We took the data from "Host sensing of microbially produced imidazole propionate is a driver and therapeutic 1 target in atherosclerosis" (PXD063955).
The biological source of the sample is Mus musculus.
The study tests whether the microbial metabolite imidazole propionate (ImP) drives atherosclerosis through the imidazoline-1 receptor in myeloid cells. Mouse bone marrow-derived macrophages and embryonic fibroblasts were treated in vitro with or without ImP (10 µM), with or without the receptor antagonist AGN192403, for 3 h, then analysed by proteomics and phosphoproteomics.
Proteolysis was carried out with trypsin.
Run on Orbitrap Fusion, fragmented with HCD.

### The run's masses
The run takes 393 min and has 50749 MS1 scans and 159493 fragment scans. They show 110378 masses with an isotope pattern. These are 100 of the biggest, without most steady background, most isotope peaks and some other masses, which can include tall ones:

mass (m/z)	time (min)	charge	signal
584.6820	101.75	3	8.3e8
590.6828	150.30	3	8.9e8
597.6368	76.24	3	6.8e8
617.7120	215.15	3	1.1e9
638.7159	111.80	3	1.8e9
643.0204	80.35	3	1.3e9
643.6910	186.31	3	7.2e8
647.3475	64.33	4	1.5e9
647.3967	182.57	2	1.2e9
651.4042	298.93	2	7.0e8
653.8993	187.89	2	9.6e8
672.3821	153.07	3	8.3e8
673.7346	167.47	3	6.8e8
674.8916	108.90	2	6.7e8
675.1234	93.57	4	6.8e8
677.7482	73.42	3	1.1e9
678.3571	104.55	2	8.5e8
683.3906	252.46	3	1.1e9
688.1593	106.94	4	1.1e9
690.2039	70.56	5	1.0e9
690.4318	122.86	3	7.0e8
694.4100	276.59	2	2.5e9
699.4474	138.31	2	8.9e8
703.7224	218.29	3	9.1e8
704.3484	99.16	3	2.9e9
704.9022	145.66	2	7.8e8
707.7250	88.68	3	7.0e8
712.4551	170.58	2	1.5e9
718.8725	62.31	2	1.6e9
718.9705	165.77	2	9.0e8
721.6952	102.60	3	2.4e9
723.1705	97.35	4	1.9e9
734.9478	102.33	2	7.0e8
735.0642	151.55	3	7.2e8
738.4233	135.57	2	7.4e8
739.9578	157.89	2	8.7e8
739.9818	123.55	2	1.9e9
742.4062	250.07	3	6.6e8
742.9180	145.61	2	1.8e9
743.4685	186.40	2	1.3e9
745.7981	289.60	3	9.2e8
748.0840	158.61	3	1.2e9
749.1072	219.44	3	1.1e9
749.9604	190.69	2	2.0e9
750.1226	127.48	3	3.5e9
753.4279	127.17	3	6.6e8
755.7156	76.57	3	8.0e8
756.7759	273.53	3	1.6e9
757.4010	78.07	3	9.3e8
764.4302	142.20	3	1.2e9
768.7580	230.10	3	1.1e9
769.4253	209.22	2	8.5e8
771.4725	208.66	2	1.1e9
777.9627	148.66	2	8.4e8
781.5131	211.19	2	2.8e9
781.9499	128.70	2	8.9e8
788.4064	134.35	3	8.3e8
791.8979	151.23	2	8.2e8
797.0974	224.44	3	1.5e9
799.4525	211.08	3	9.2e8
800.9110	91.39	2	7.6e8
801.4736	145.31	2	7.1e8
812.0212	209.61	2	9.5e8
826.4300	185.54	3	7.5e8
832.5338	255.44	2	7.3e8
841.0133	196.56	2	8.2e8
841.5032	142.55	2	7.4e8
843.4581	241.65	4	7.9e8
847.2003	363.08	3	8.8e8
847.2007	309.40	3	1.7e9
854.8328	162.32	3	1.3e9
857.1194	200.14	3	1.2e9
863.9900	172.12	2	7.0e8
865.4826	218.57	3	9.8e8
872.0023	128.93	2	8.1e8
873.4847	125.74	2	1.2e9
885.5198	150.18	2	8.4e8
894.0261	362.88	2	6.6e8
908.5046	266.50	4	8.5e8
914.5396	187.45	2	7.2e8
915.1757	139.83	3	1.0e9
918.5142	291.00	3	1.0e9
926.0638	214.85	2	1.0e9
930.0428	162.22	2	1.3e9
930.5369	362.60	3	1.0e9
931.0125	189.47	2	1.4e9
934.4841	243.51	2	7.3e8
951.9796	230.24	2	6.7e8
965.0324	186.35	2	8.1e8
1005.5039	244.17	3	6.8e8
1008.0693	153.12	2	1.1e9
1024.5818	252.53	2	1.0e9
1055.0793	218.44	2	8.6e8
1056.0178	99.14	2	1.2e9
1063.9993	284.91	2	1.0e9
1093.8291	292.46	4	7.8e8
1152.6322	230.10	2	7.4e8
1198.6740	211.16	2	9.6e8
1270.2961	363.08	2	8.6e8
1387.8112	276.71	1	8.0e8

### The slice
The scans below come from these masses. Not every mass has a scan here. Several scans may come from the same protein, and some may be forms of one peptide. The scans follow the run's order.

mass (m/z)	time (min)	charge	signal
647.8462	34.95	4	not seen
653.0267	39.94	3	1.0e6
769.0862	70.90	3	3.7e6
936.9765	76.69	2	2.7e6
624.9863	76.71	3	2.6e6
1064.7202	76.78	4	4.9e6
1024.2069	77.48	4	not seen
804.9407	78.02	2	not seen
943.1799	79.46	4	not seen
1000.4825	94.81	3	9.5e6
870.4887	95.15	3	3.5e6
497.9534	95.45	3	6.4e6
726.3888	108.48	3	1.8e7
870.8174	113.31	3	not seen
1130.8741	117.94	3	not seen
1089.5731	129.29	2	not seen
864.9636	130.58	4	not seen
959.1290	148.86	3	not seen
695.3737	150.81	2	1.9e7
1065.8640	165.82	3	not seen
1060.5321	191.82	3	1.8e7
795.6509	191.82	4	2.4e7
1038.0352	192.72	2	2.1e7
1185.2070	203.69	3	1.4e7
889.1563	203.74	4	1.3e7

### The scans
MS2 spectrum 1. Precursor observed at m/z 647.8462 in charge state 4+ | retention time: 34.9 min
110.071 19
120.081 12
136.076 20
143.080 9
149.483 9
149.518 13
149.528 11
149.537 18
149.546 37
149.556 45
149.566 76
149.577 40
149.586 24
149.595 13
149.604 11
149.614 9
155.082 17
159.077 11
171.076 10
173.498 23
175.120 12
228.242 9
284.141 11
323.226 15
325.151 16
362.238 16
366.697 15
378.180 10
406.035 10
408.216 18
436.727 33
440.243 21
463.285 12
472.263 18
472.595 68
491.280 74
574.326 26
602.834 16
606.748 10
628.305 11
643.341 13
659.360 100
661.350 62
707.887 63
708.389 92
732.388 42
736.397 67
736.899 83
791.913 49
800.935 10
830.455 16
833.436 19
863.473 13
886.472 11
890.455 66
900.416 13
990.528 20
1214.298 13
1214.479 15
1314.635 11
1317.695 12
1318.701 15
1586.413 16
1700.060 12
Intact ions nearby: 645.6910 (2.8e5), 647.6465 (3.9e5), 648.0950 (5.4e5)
Top hit: [TMTpro]-GEP[Oxidation]GATGVQGPP[Oxidation]GPAGEEGK[TMTpro]R, 75%; else none of these, 25%
Peak annotations:
175.120 → y1
574.326 → y8++
602.834 → y9++
659.360 → y10++
707.887 → y11++
472.263 → y11+++
736.397 → y12++
643.341 → y17+++
362.238 → b1
491.280 → b2
661.350 → b4
732.388 → b5
833.436 → b6
890.455 → b7
791.913 → y13-NH3++
463.285 → a2
325.151 → internal GPP[Oxidation]G
708.389 → y11++ 13C
736.899 → y12++ 13C

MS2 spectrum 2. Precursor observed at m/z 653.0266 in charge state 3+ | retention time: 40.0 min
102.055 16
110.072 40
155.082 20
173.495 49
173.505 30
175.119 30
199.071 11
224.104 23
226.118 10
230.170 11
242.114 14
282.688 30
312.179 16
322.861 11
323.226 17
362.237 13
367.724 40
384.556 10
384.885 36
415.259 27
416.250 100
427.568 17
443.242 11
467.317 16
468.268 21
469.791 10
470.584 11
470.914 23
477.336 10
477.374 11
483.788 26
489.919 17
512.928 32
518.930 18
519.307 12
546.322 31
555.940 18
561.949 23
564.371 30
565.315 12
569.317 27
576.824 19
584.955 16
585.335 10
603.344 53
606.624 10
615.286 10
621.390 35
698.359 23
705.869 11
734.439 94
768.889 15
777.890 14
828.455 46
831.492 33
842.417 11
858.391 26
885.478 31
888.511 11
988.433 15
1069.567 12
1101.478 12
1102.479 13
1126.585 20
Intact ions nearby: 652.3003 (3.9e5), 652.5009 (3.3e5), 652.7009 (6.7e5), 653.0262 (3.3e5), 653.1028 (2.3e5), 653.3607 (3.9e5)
Top hit: [TMTpro]-GPSGPQGPSGPP[Oxidation]GP[Oxidation]K[TMTpro], 90%
Peak annotations:
564.371 → y2
282.688 → y2++
621.390 → y3
734.439 → y4
367.724 → y4++
831.492 → y5
416.250 → y5++
888.511 → y6
565.315 → y9++
362.237 → b1
546.322 → b3
603.344 → b4
828.455 → b6
885.478 → b7
1069.567 → b9
1126.585 → b10
585.335 → b4-H2O
155.082 → internal GP
224.104 → internal PSG-H2O
226.118 → internal PQ
242.114 → internal PSG

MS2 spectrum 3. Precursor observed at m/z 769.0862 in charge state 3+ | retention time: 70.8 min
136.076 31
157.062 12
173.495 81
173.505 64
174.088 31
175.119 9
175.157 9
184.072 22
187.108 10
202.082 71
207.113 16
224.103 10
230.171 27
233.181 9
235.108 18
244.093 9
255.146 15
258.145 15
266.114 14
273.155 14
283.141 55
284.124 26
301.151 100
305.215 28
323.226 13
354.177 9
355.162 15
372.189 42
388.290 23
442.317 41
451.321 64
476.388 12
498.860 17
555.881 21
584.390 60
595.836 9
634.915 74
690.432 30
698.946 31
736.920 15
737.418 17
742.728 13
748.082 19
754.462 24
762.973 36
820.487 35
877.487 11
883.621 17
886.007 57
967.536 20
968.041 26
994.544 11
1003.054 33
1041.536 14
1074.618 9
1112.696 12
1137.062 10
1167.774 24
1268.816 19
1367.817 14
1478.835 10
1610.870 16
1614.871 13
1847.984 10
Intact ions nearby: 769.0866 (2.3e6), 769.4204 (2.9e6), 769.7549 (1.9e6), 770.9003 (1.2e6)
Top hit: NSVAYMDQQTGNLK[TMTpro]K[TMTpro], 99%
Peak annotations:
451.321 → y1
883.621 → y2
442.317 → y2++
498.860 → y3++
555.881 → y4++
1167.774 → y5
584.390 → y5++
1268.816 → y6
634.915 → y6++
698.946 → y7++
762.973 → y8++
820.487 → y9++
886.007 → y10++
967.536 → y11++
1003.054 → y12++
202.082 → b2
301.151 → b3
372.189 → b4
690.432 → y7-NH3++
754.462 → y8-NH3++
877.487 → y10-NH3++
994.544 → y12-NH3++
184.072 → b2-H2O
283.141 → b3-H2O
284.124 → b3-NH3
354.177 → b4-H2O
355.162 → b4-NH3
174.088 → a2
273.155 → a3
187.108 → internal SV
207.113 → internal AY-CO
235.108 → internal AY
244.093 → internal DQ
258.145 → internal SVA
136.076 → imm Y
305.215 → tag ion
968.041 → y11++ 13C

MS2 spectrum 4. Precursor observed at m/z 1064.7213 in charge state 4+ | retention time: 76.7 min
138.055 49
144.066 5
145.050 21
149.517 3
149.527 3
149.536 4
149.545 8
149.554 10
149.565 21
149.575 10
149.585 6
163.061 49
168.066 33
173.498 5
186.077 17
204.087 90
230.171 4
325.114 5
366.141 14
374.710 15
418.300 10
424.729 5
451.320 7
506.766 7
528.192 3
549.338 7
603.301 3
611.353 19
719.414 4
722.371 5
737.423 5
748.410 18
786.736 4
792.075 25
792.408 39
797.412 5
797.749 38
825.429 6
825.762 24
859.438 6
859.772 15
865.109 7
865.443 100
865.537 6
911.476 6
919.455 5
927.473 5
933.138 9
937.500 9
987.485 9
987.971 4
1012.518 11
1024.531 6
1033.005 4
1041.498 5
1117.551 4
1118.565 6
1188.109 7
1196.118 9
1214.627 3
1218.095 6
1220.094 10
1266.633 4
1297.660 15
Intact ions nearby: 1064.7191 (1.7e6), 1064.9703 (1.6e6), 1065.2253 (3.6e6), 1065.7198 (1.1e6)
Top hit: [TMTpro]-LMSTEASQN[Glycan:HexNAc2Hex9]ITYHC[Carbamidomethyl]K[TMTpro], 90%
Peak annotations:
451.320 → y1
611.353 → y2
748.410 → y3
374.710 → y3++
911.476 → y4
1012.518 → y5
506.766 → y5++
987.485 → y14++
418.300 → b1
549.338 → b2
737.423 → b4
937.500 → b6
1024.531 → b7
1266.633 → b9
719.414 → b4-H2O
138.055 → HexNAc fragment
144.066 → HexNAc fragment
168.066 → HexNAc-2H2O
186.077 → HexNAc-H2O
204.087 → HexNAc
366.141 → HexHexNAc
528.192 → Hex2HexNAc
797.749 → Y0+++
865.443 → Y1+++
933.138 → Y2+++
1196.118 → Y0++
1297.660 → Y1++

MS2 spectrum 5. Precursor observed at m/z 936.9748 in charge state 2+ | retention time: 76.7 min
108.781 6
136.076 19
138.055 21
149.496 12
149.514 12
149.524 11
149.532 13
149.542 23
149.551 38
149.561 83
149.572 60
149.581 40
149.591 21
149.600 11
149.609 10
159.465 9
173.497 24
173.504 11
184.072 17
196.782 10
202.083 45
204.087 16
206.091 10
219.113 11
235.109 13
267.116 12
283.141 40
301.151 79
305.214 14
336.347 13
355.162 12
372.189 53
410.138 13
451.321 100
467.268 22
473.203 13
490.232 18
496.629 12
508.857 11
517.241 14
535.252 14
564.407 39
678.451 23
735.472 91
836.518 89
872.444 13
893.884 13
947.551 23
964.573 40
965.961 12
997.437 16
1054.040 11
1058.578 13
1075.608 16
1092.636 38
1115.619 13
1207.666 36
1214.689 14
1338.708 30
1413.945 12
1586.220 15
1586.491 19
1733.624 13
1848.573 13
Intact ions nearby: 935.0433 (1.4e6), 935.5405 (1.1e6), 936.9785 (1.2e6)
Compared with scan 3, the neutral mass is about 432.30 Da lighter. Recurring here: that scan's b2, b3, b4 and y1. Shifted by that mass: that scan's y5 to 735.472 (y4 here), y6 to 836.518 (y5 here).
Top hit: NSVAYMDQQTGNLK[TMTpro], 99%
Peak annotations:
451.321 → y1
564.407 → y2
678.451 → y3
735.472 → y4
836.518 → y5
964.573 → y6
1092.636 → y7
1207.666 → y8
1338.708 → y9
202.083 → b2
301.151 → b3
372.189 → b4
535.252 → b5
947.551 → y6-NH3
1075.608 → y7-NH3
184.072 → b2-H2O
283.141 → b3-H2O
355.162 → b4-NH3
517.241 → b5-H2O
235.109 → internal AY
410.138 → internal YMD
473.203 → internal DQQT
136.076 → imm Y
305.214 → tag ion

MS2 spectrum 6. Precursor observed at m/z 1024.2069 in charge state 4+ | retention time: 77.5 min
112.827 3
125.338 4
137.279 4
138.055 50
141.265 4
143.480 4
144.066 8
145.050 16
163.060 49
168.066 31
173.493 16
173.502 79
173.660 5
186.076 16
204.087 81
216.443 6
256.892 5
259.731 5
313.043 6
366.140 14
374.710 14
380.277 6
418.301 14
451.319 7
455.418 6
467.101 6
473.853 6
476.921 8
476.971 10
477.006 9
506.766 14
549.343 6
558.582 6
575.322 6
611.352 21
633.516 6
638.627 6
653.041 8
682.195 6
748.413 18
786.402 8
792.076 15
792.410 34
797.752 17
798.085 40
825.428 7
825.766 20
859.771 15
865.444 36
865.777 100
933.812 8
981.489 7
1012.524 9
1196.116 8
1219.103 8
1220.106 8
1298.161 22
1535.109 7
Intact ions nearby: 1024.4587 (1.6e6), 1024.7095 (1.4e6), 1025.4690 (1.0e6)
Top hit: [TMTpro]-LMSTEASQN[Glycan:HexNAc2Hex8]ITYHC[Carbamidomethyl]K[TMTpro], 90%
Peak annotations:
451.319 → y1
611.352 → y2
748.413 → y3
374.710 → y3++
1012.524 → y5
506.766 → y5++
418.301 → b1
549.343 → b2
138.055 → HexNAc fragment
144.066 → HexNAc fragment
168.066 → HexNAc-2H2O
186.076 → HexNAc-H2O
204.087 → HexNAc
366.140 → HexHexNAc
797.752 → Y0+++
865.444 → Y1+++
1196.116 → Y0++
798.085 → Y0+++ 13C
865.777 → Y1+++ 13C

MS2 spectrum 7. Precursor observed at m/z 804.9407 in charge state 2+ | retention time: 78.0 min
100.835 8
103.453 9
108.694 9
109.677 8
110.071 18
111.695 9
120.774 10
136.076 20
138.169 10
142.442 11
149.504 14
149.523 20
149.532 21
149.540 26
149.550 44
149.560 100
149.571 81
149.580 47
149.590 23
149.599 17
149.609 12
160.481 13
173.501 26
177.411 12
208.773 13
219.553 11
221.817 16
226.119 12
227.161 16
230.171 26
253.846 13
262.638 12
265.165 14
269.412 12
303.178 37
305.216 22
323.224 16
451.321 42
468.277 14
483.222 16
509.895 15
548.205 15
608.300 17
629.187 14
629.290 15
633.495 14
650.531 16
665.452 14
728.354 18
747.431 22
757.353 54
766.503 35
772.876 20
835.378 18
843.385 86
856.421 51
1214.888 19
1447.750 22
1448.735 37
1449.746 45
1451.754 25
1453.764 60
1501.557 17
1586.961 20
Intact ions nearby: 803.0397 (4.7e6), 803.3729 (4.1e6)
Top hit: DRDLEVDTTLK[TMTpro], 99%
Peak annotations:
451.321 → y1
665.452 → y3
766.503 → y4
747.431 → y10++
629.290 → b5
728.354 → b6
843.385 → b7
483.222 → b4-NH3
305.216 → tag ion

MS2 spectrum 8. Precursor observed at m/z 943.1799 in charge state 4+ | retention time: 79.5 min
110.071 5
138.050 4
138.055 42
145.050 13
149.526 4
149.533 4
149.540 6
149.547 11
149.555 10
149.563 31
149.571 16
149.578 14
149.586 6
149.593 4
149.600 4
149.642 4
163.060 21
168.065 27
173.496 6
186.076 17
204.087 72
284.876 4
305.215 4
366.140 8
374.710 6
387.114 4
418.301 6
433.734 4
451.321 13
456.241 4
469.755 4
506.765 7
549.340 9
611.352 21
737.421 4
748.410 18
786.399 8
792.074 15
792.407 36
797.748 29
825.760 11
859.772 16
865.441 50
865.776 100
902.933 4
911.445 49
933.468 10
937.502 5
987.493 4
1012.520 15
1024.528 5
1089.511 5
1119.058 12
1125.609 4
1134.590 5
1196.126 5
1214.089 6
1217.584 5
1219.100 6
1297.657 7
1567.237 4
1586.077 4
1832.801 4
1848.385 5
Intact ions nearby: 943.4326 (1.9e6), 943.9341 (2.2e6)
Top hit: [TMTpro]-LMSTEASQN[Glycan:HexNAc2Hex6]ITYHC[Carbamidomethyl]K[TMTpro], 90%
Peak annotations:
451.321 → y1
611.352 → y2
748.410 → y3
374.710 → y3++
456.241 → y4++
1012.520 → y5
506.765 → y5++
1125.609 → y6
418.301 → b1
549.340 → b2
737.421 → b4
937.502 → b6
1024.528 → b7
1134.590 → b8-H2O
138.055 → HexNAc fragment
168.065 → HexNAc-2H2O
186.076 → HexNAc-H2O
204.087 → HexNAc
366.140 → HexHexNAc
797.748 → Y0+++
865.441 → Y1+++
1196.126 → Y0++
1297.657 → Y1++
110.071 → imm H
305.215 → tag ion
865.776 → Y1+++ 13C

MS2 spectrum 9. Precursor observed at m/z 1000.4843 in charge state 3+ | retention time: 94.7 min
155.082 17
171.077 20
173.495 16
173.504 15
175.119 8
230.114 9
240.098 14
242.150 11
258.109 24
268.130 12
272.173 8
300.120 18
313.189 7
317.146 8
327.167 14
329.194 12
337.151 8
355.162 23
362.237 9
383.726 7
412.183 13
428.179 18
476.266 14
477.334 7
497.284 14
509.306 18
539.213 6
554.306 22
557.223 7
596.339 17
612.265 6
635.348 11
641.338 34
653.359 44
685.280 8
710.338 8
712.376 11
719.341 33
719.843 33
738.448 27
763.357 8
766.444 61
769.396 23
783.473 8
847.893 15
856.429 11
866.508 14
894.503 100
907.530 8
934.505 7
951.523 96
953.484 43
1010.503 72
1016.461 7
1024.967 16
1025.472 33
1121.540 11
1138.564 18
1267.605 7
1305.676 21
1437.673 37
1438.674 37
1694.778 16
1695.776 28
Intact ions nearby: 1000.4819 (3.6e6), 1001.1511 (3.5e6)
Top hit: [TMTpro]-GFSGLQGPP[Oxidation]GSP[Oxidation]GSP[Oxidation]GEQGPSGASGPAGPR, 70%; else [TMTpro]-GFSGLQGP[Oxidation]PGSP[Oxidation]GSP[Oxidation]GEQGPSGASGPAGPR, 5%; else none of these, 25%
Localization is not certain.
Peak annotations for the first candidate:
175.119 → y1
272.173 → y2
329.194 → y3
497.284 → y5
554.306 → y6
641.338 → y7
712.376 → y8
769.396 → y9
856.429 → y10
953.484 → y11
1010.503 → y12
1138.564 → y13
1267.605 → y14
1437.673 → y16
719.341 → y16++
1694.778 → y19
847.893 → y19++
1024.967 → y23++
362.237 → b1
509.306 → b2
596.339 → b3
653.359 → b4
766.444 → b5
894.503 → b6
951.523 → b7
1305.676 → b11
1121.540 → y13-NH3
710.338 → y16-H2O++
1016.461 → y23-NH3++
635.348 → b4-H2O
934.505 → b7-NH3
738.448 → a5
866.508 → a6
155.082 → internal GP
171.077 → internal P[Oxidation]G
230.114 → internal EQ-CO
240.098 → internal EQ-H2O
242.150 → internal LQ
258.109 → internal EQ
268.130 → internal GPP[Oxidation]
300.120 → internal P[Oxidation]GE
355.162 → internal PP[Oxidation]GS
412.183 → internal EQGP
428.179 → internal P[Oxidation]GEQ
557.223 → internal P[Oxidation]GSP[Oxidation]GE
719.843 → y16++ 13C
1025.472 → y23++ 13C
1438.674 → y16 13C
1695.776 → y19 13C

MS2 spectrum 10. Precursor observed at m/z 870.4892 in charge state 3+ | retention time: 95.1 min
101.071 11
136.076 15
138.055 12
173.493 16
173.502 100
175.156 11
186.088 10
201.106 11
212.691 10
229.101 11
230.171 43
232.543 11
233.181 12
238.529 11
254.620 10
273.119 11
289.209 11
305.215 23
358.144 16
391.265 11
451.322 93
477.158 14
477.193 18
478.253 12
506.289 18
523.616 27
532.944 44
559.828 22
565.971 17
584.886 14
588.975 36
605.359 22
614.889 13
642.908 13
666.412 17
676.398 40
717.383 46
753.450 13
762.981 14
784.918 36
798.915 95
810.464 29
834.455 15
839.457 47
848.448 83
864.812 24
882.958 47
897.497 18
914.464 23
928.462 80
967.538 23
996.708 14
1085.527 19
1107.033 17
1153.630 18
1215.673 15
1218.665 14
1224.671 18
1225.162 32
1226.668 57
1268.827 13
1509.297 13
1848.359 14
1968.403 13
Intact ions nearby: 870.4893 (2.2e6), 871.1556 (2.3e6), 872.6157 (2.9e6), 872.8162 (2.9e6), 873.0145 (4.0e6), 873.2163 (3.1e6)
Against scan 3, the neutral mass is about 304.21 Da heavier. Recurring here: scan 3's y1, y6, y8++ and y11++. Moved by the same mass: that scan's b2 to 506.289, b3 to 605.359, b4 to 676.398.
Top hit: [TMTpro]-NSVAYMDQQTGNLK[TMTpro]K[TMTpro], 99%
Peak annotations:
451.322 → y1
996.708 → y3
1268.827 → y6
762.981 → y8++
967.538 → y11++
506.289 → b2
605.359 → b3
676.398 → b4
839.457 → b5
1085.527 → b7
391.265 → a1
864.812 → prec-NH3+++
273.119 → internal TGN
101.071 → imm Q
136.076 → imm Y
305.215 → tag ion

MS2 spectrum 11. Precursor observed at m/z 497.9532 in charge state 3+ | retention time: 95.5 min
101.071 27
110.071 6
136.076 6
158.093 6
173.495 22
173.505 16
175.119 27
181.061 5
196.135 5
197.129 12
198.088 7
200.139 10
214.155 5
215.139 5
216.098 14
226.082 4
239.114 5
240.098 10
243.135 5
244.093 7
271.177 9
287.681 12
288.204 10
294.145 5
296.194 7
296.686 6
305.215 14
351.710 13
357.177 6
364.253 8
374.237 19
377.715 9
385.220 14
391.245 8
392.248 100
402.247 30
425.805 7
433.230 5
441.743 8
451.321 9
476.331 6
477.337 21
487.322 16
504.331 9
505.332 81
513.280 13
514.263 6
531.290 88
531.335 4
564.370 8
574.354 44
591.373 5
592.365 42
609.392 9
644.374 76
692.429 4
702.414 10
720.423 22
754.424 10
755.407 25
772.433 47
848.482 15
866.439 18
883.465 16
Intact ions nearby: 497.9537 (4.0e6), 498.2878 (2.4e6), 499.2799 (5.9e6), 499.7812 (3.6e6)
Top hit: [TMTpro]-SLSQQIENIR, 99%
Peak annotations:
175.119 → y1
288.204 → y2
402.247 → y3
531.290 → y4
644.374 → y5
772.433 → y6
392.248 → b1
505.332 → b2
592.365 → b3
720.423 → b4
848.482 → b5
158.093 → y1-NH3
271.177 → y2-NH3
385.220 → y3-NH3
513.280 → y4-H2O
514.263 → y4-NH3
754.424 → y6-H2O
755.407 → y6-NH3
377.715 → y6-H2O++
883.465 → y7-NH3
441.743 → y7-H2O++
487.322 → b2-H2O
574.354 → b3-H2O
702.414 → b4-H2O
364.253 → a1
477.337 → a2
564.370 → a3
692.429 → a4
198.088 → internal SQ-H2O
215.139 → internal IE-CO
216.098 → internal SQ
226.082 → internal EN-H2O
243.135 → internal IE
244.093 → internal EN
357.177 → internal IEN
101.071 → imm Q
305.215 → tag ion

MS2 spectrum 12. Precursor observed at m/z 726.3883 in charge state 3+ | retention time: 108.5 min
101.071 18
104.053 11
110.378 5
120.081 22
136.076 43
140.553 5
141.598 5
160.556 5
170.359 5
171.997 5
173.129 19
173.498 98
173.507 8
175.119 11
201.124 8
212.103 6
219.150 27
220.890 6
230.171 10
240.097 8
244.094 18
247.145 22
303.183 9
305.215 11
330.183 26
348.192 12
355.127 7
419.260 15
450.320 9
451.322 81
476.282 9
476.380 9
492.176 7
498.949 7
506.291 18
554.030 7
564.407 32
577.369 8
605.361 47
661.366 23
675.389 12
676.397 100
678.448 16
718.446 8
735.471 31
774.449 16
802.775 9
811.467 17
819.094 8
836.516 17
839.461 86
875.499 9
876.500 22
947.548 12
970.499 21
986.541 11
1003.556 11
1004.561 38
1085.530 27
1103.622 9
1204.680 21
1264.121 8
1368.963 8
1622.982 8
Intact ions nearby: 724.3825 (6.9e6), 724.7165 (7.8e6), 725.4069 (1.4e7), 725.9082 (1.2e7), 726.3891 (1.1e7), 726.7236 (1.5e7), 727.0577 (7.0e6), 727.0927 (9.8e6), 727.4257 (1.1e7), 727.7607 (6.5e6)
Compared with scan 5, this peptide measures about 304.21 Da heavier. Recurring here: scan 5's y1, y2, y3, y4 and y5. Moved by the same mass: that scan's b2 to 506.291, b3 to 605.361, b4 to 676.397, b5 to 839.461.
Top hit: [TMTpro]-NSVAYMDQQTGNLK[TMTpro], 99%
Peak annotations:
451.322 → y1
564.407 → y2
678.448 → y3
735.471 → y4
836.516 → y5
419.260 → b1
506.291 → b2
605.361 → b3
676.397 → b4
839.461 → b5
970.499 → b6
1085.530 → b7
718.446 → y4-NH3
947.548 → y6-NH3
577.369 → a3
811.467 → a5
244.094 → internal DQ
101.071 → imm Q
104.053 → imm M
136.076 → imm Y
305.215 → tag ion

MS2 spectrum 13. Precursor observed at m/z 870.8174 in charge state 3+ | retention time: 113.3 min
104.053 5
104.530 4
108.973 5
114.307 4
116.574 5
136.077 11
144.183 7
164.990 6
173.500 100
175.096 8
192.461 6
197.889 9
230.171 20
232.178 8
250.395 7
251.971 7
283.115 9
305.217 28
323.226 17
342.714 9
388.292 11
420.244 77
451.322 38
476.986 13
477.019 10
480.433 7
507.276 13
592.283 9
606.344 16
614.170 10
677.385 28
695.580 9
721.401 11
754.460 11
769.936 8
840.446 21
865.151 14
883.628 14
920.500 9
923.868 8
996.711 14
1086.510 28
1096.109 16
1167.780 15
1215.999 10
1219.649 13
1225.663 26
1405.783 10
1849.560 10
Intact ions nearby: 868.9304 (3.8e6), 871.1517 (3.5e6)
Against scan 10, this peptide measures about 0.98 Da heavier. Shared peaks include scan 10's y1 and y3. Moved by the same mass: that scan's b2 to 507.276, b3 to 606.344, b4 to 677.385, b5 to 840.446, b7 to 1086.510.
Top hit: [TMTpro]-N[Deamidated]SVAYMDQQTGNLK[TMTpro]K[TMTpro], 99%
Peak annotations:
451.322 → y1
883.628 → y2
996.711 → y3
1167.780 → y5
1096.109 → y14++
420.244 → b1
507.276 → b2
606.344 → b3
677.385 → b4
840.446 → b5
1086.510 → b7
754.460 → y8-NH3++
865.151 → prec-NH3+++
104.053 → imm M
136.077 → imm Y
305.217 → tag ion

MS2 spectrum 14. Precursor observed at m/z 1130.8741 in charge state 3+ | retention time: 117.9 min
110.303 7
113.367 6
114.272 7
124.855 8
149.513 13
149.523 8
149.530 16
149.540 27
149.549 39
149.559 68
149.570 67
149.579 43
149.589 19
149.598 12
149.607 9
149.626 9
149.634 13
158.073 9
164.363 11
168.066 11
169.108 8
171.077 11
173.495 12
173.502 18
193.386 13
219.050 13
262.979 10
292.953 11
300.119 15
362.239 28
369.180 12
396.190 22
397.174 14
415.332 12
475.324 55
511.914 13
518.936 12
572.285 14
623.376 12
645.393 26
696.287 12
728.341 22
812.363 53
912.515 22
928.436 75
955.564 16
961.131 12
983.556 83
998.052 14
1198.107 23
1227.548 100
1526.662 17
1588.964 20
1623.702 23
Top hit: [TMTpro]-GLP[Oxidation]GPP[Oxidation]GAP[Oxidation]GPQGFQGPP[Oxidation]GEP[Oxidation]GEPGGSGPM[Oxidation]GPR, 35%; else none of these, 65%
Peak annotations:
928.436 → y10
1227.548 → y13
1526.662 → y16
1623.702 → y17
812.363 → y17++
362.239 → b1
475.324 → b2
645.393 → b4
912.515 → b7
983.556 → b8
955.564 → a8
300.119 → internal P[Oxidation]GE
396.190 → internal P[Oxidation]GPQ
397.174 → internal PP[Oxidation]GE

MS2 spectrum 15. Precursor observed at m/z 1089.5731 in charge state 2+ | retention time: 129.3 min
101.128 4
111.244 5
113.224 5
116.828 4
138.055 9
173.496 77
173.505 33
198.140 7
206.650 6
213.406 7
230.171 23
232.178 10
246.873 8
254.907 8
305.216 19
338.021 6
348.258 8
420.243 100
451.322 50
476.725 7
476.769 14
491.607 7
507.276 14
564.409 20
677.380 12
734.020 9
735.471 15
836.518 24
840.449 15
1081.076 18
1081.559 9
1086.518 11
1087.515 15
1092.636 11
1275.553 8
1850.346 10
Against scan 12, this peptide measures about 0.99 Da heavier. Recurring here: scan 12's y1, y2, y4 and y5. Shifted by that mass: scan 12's b1 to 420.243, b2 to 507.276, b4 to 677.380, b5 to 840.449, b7 to 1086.518.
Top hit: [TMTpro]-N[Deamidated]SVAYMDQQTGNLK[TMTpro], 99%
Peak annotations:
451.322 → y1
564.409 → y2
735.471 → y4
836.518 → y5
1092.636 → y7
420.243 → b1
507.276 → b2
677.380 → b4
840.449 → b5
1086.518 → b7
305.216 → tag ion

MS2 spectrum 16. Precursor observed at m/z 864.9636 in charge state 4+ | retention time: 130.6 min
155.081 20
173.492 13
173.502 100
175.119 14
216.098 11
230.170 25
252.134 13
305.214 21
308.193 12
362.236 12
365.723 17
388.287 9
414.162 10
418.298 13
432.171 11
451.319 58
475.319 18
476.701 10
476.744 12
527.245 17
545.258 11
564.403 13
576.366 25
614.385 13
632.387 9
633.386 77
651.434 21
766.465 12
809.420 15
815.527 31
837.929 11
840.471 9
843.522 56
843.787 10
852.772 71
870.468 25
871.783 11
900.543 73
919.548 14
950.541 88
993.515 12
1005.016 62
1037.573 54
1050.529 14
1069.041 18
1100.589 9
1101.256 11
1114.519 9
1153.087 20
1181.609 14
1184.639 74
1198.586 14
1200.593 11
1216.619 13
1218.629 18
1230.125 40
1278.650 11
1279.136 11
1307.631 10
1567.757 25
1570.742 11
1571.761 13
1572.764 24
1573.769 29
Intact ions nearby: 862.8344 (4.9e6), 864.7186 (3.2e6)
Top hit: [TMTpro]-GLTGPIGPPGPAGAPGDK[TMTpro]GEAGPSGPPGPTGAR at M+1, 90%
Peak annotations:
175.119 → y1
809.420 → y9
993.515 → y11
1050.529 → y12
1307.631 → y15
870.468 → y16++
1005.016 → y19++
1069.041 → y21++
1153.087 → y23++
1181.609 → y24++
1230.125 → y25++
1278.650 → y26++
852.772 → y26+++
871.783 → y27+++
362.236 → b1
475.319 → b2
576.366 → b3
633.386 → b4
843.522 → b6
900.543 → b7
815.527 → a6
252.134 → internal GPP
305.214 → tag ion

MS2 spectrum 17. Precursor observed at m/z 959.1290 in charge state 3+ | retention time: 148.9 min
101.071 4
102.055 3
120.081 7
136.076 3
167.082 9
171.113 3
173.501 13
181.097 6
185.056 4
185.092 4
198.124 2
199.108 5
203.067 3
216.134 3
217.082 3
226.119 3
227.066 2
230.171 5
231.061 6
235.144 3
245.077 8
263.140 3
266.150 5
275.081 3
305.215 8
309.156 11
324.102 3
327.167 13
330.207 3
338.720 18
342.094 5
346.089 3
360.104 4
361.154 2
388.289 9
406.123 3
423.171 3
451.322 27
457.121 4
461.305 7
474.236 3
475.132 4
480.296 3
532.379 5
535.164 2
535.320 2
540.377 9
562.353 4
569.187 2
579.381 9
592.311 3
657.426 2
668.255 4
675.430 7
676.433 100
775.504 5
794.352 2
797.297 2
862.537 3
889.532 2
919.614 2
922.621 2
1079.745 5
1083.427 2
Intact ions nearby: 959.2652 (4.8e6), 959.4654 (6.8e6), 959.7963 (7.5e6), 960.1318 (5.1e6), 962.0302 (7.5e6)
Top hit: VYC[Carbamidomethyl]NMETGQTC[Carbamidomethyl]VFPTQPSVPQK[TMTpro], 99%
Peak annotations:
451.322 → y1
579.381 → y2
676.433 → y3
338.720 → y3++
775.504 → y4
862.537 → y5
480.296 → y6++
263.140 → b2
423.171 → b3
668.255 → b5
797.297 → b6
1083.427 → b9
562.353 → y2-NH3
330.207 → y3-NH3++
535.320 → y7-H2O++
235.144 → a2
167.082 → internal PS-H2O
171.113 → internal PT-CO
181.097 → internal PT-H2O
185.092 → internal PS
198.124 → internal QP-CO
199.108 → internal PT
226.119 → internal QP
275.081 → internal C[Carbamidomethyl]N
309.156 → internal PTQ-H2O
324.102 → internal YC[Carbamidomethyl]
327.167 → internal PTQ
361.154 → internal TC[Carbamidomethyl]V
406.123 → internal C[Carbamidomethyl]NM
474.236 → internal FPTQ
535.164 → internal C[Carbamidomethyl]NME
569.187 → internal YC[Carbamidomethyl]NM
101.071 → imm Q
102.055 → imm E
120.081 → imm F
136.076 → imm Y
305.215 → tag ion

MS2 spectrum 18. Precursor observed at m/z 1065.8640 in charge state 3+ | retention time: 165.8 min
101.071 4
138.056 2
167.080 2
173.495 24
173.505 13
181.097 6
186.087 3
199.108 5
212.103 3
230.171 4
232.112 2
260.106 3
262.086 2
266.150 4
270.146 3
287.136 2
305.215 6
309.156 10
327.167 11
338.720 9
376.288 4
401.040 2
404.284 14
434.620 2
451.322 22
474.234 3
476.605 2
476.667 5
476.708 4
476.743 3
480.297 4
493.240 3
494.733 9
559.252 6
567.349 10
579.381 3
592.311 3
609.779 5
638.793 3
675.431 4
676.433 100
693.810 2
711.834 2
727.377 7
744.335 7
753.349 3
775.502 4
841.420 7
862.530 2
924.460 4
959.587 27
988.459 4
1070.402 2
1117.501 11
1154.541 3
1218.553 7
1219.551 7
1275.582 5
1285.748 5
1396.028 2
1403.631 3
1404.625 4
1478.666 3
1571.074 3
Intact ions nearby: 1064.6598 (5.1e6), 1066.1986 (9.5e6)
Relative to scan 17, the neutral mass is about 320.20 Da heavier. Shared peaks include scan 17's y1, y2, y3, y3++, y4, y5 and y6++. Shifted by that mass: scan 17's b5 to 988.459, b6 to 1117.501, b9 to 1403.631.
Top hit: [TMTpro]-VYC[Carbamidomethyl]NM[Oxidation]ETGQTC[Carbamidomethyl]VFPTQPSVPQK[TMTpro], 99%
Peak annotations:
451.322 → y1
579.381 → y2
676.433 → y3
338.720 → y3++
775.502 → y4
862.530 → y5
959.587 → y6
480.297 → y6++
1285.748 → y9
404.284 → b1
567.349 → b2
727.377 → b3
841.420 → b4
988.459 → b5
1117.501 → b6
1218.553 → b7
1275.582 → b8
1403.631 → b9
924.460 → b5-CH4SO
376.288 → a1
181.097 → internal PT-H2O
186.087 → internal GQ
199.108 → internal PT
232.112 → internal C[Carbamidomethyl]V-CO
260.106 → internal C[Carbamidomethyl]V
262.086 → internal NM[Oxidation]
287.136 → internal TGQ
309.156 → internal PTQ-H2O
327.167 → internal PTQ
474.234 → internal FPTQ
101.071 → imm Q
305.215 → tag ion
1219.551 → b7 13C
1404.625 → b9 13C

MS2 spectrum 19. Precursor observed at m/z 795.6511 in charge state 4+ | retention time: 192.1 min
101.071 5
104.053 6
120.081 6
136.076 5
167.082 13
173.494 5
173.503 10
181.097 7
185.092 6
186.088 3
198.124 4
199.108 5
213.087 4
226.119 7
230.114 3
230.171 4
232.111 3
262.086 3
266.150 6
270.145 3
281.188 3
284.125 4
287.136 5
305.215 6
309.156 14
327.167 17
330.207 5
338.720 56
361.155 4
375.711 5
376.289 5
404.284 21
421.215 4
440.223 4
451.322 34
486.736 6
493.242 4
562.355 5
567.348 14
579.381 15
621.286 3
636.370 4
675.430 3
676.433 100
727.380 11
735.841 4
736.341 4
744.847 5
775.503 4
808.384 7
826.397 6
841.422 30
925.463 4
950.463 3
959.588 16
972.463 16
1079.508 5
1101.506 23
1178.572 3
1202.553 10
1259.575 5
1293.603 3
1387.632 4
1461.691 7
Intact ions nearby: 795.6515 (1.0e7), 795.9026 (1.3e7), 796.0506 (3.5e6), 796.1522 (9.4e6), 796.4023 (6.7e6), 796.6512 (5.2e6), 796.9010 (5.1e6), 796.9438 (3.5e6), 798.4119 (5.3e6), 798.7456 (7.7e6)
Relative to scan 17, the neutral mass is about 304.21 Da heavier. Recurring here: scan 17's y1, y2, y3, y3++ and y4. Shifted by that mass: that scan's b2 to 567.348, b3 to 727.380, b5 to 972.463, b6 to 1101.506, b9 to 1387.632.
Top hit: [TMTpro]-VYC[Carbamidomethyl]NMETGQTC[Carbamidomethyl]VFPTQPSVPQK[TMTpro], 99%
Peak annotations:
451.322 → y1
579.381 → y2
676.433 → y3
338.720 → y3++
775.503 → y4
959.588 → y6
404.284 → b1
567.348 → b2
727.380 → b3
841.422 → b4
972.463 → b5
1101.506 → b6
1202.553 → b7
1259.575 → b8
1387.632 → b9
562.355 → y2-NH3
330.207 → y3-NH3++
376.289 → a1
167.082 → internal PS-H2O
181.097 → internal PT-H2O
185.092 → internal PS
186.088 → internal GQ
198.124 → internal QP-CO
199.108 → internal PT
226.119 → internal QP
230.114 → internal QT
262.086 → internal TC[Carbamidomethyl]
287.136 → internal TGQ
309.156 → internal PTQ-H2O
327.167 → internal PTQ
361.155 → internal TC[Carbamidomethyl]V
101.071 → imm Q
104.053 → imm M
120.081 → imm F
136.076 → imm Y
305.215 → tag ion

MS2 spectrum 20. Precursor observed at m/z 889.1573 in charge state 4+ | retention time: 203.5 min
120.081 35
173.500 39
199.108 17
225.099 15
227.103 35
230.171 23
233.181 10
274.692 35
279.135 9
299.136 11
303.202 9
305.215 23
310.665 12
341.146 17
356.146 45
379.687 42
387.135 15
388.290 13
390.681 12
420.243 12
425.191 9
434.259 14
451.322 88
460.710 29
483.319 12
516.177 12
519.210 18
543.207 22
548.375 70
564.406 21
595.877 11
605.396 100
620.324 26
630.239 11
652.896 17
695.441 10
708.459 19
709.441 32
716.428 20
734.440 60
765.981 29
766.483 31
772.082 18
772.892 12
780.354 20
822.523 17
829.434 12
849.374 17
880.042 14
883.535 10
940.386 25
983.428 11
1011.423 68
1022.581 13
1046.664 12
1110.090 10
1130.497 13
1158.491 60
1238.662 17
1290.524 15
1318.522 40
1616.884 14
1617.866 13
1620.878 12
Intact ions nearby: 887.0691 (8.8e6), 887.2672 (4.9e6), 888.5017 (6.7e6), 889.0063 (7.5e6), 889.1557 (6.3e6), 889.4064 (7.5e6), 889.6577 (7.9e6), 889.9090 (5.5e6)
Top hit: [TMTpro]-EGEC[Carbamidomethyl]C[Carbamidomethyl]AFC[Carbamidomethyl]PEEYVSPNSEDVGVEGPK[TMTpro], 90%
Peak annotations:
451.322 → y1
548.375 → y2
274.692 → y2++
605.396 → y3
303.202 → y3++
734.440 → y4
434.259 → b1
620.324 → b3
780.354 → b4
940.386 → b5
1011.423 → b6
1158.491 → b7
1318.522 → b8
716.428 → y4-H2O
983.428 → a6
1130.497 → a7
1290.524 → a8
199.108 → internal PE-CO
227.103 → internal PE
299.136 → internal SPN
356.146 → internal PEE
387.135 → internal C[Carbamidomethyl]PE
516.177 → internal C[Carbamidomethyl]PEE
519.210 → internal PEEY
543.207 → internal PNSED
120.081 → imm F
305.215 → tag ion

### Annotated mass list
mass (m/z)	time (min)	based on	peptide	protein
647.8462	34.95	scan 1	[TMTpro]-GEP[Oxidation]GATGVQGPP[Oxidation]GPAGEEGK[TMTpro]R (uncertain)	Col1a1, if the peptide is right
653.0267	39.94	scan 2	[TMTpro]-GPSGPQGPSGPP[Oxidation]GP[Oxidation]K[TMTpro]	Col1a1
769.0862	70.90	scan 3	NSVAYMDQQTGNLK[TMTpro]K[TMTpro]	Col1a1
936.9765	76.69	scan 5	NSVAYMDQQTGNLK[TMTpro]	Col1a1
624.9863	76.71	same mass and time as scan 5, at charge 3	NSVAYMDQQTGNLK[TMTpro]	Col1a1
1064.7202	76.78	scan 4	[TMTpro]-LMSTEASQN[Glycan:HexNAc2Hex9]ITYHC[Carbamidomethyl]K[TMTpro]	Col1a1
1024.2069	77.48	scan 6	[TMTpro]-LMSTEASQN[Glycan:HexNAc2Hex8]ITYHC[Carbamidomethyl]K[TMTpro]	Col1a1
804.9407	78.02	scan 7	DRDLEVDTTLK[TMTpro]	Col1a1
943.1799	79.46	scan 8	[TMTpro]-LMSTEASQN[Glycan:HexNAc2Hex6]ITYHC[Carbamidomethyl]K[TMTpro]	Col1a1
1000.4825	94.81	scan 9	[TMTpro]-GFSGLQGPP[Oxidation]GSP[Oxidation]GSP[Oxidation]GEQGPSGASGPAGPR (uncertain)	Col1a1, if the peptide is right
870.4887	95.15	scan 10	[TMTpro]-NSVAYMDQQTGNLK[TMTpro]K[TMTpro]	Col1a1
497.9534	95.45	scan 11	[TMTpro]-SLSQQIENIR	Col1a1
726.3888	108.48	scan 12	[TMTpro]-NSVAYMDQQTGNLK[TMTpro]	Col1a1
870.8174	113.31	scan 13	[TMTpro]-N[Deamidated]SVAYMDQQTGNLK[TMTpro]K[TMTpro]	Col1a1
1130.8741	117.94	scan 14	[TMTpro]-GLP[Oxidation]GPP[Oxidation]GAP[Oxidation]GPQGFQGPP[Oxidation]GEP[Oxidation]GEPGGSGPM[Oxidation]GPR (only a guess)	Col1a1, if the peptide is right
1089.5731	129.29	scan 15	[TMTpro]-N[Deamidated]SVAYMDQQTGNLK[TMTpro]	Col1a1
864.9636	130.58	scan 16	[TMTpro]-GLTGPIGPPGPAGAPGDK[TMTpro]GEAGPSGPPGPTGAR at M+1	Col1a1
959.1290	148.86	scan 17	VYC[Carbamidomethyl]NMETGQTC[Carbamidomethyl]VFPTQPSVPQK[TMTpro]	Col1a1
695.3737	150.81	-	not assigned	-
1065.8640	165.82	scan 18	[TMTpro]-VYC[Carbamidomethyl]NM[Oxidation]ETGQTC[Carbamidomethyl]VFPTQPSVPQK[TMTpro]	Col1a1
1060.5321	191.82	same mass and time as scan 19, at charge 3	[TMTpro]-VYC[Carbamidomethyl]NMETGQTC[Carbamidomethyl]VFPTQPSVPQK[TMTpro]	Col1a1
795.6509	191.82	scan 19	[TMTpro]-VYC[Carbamidomethyl]NMETGQTC[Carbamidomethyl]VFPTQPSVPQK[TMTpro]	Col1a1
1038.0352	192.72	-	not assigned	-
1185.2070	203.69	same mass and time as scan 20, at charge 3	[TMTpro]-EGEC[Carbamidomethyl]C[Carbamidomethyl]AFC[Carbamidomethyl]PEEYVSPNSEDVGVEGPK[TMTpro]	Col1a1
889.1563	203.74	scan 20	[TMTpro]-EGEC[Carbamidomethyl]C[Carbamidomethyl]AFC[Carbamidomethyl]PEEYVSPNSEDVGVEGPK[TMTpro]	Col1a1

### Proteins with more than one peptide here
- Scans 2, 3, 4, 5, 6, 7, 8, 10, 11, 12, 13, 15, 16, 17, 18, 19 and 20: 9 peptides of Collagen alpha-1(I) chain (Col1a1, P11087). These scans cover residues 79-104, 405-419, 753-785, 1215-1235, 1278-1299 and 1346-1375 of its 1453 residues. Scans 1, 9 and 14 may belong here too.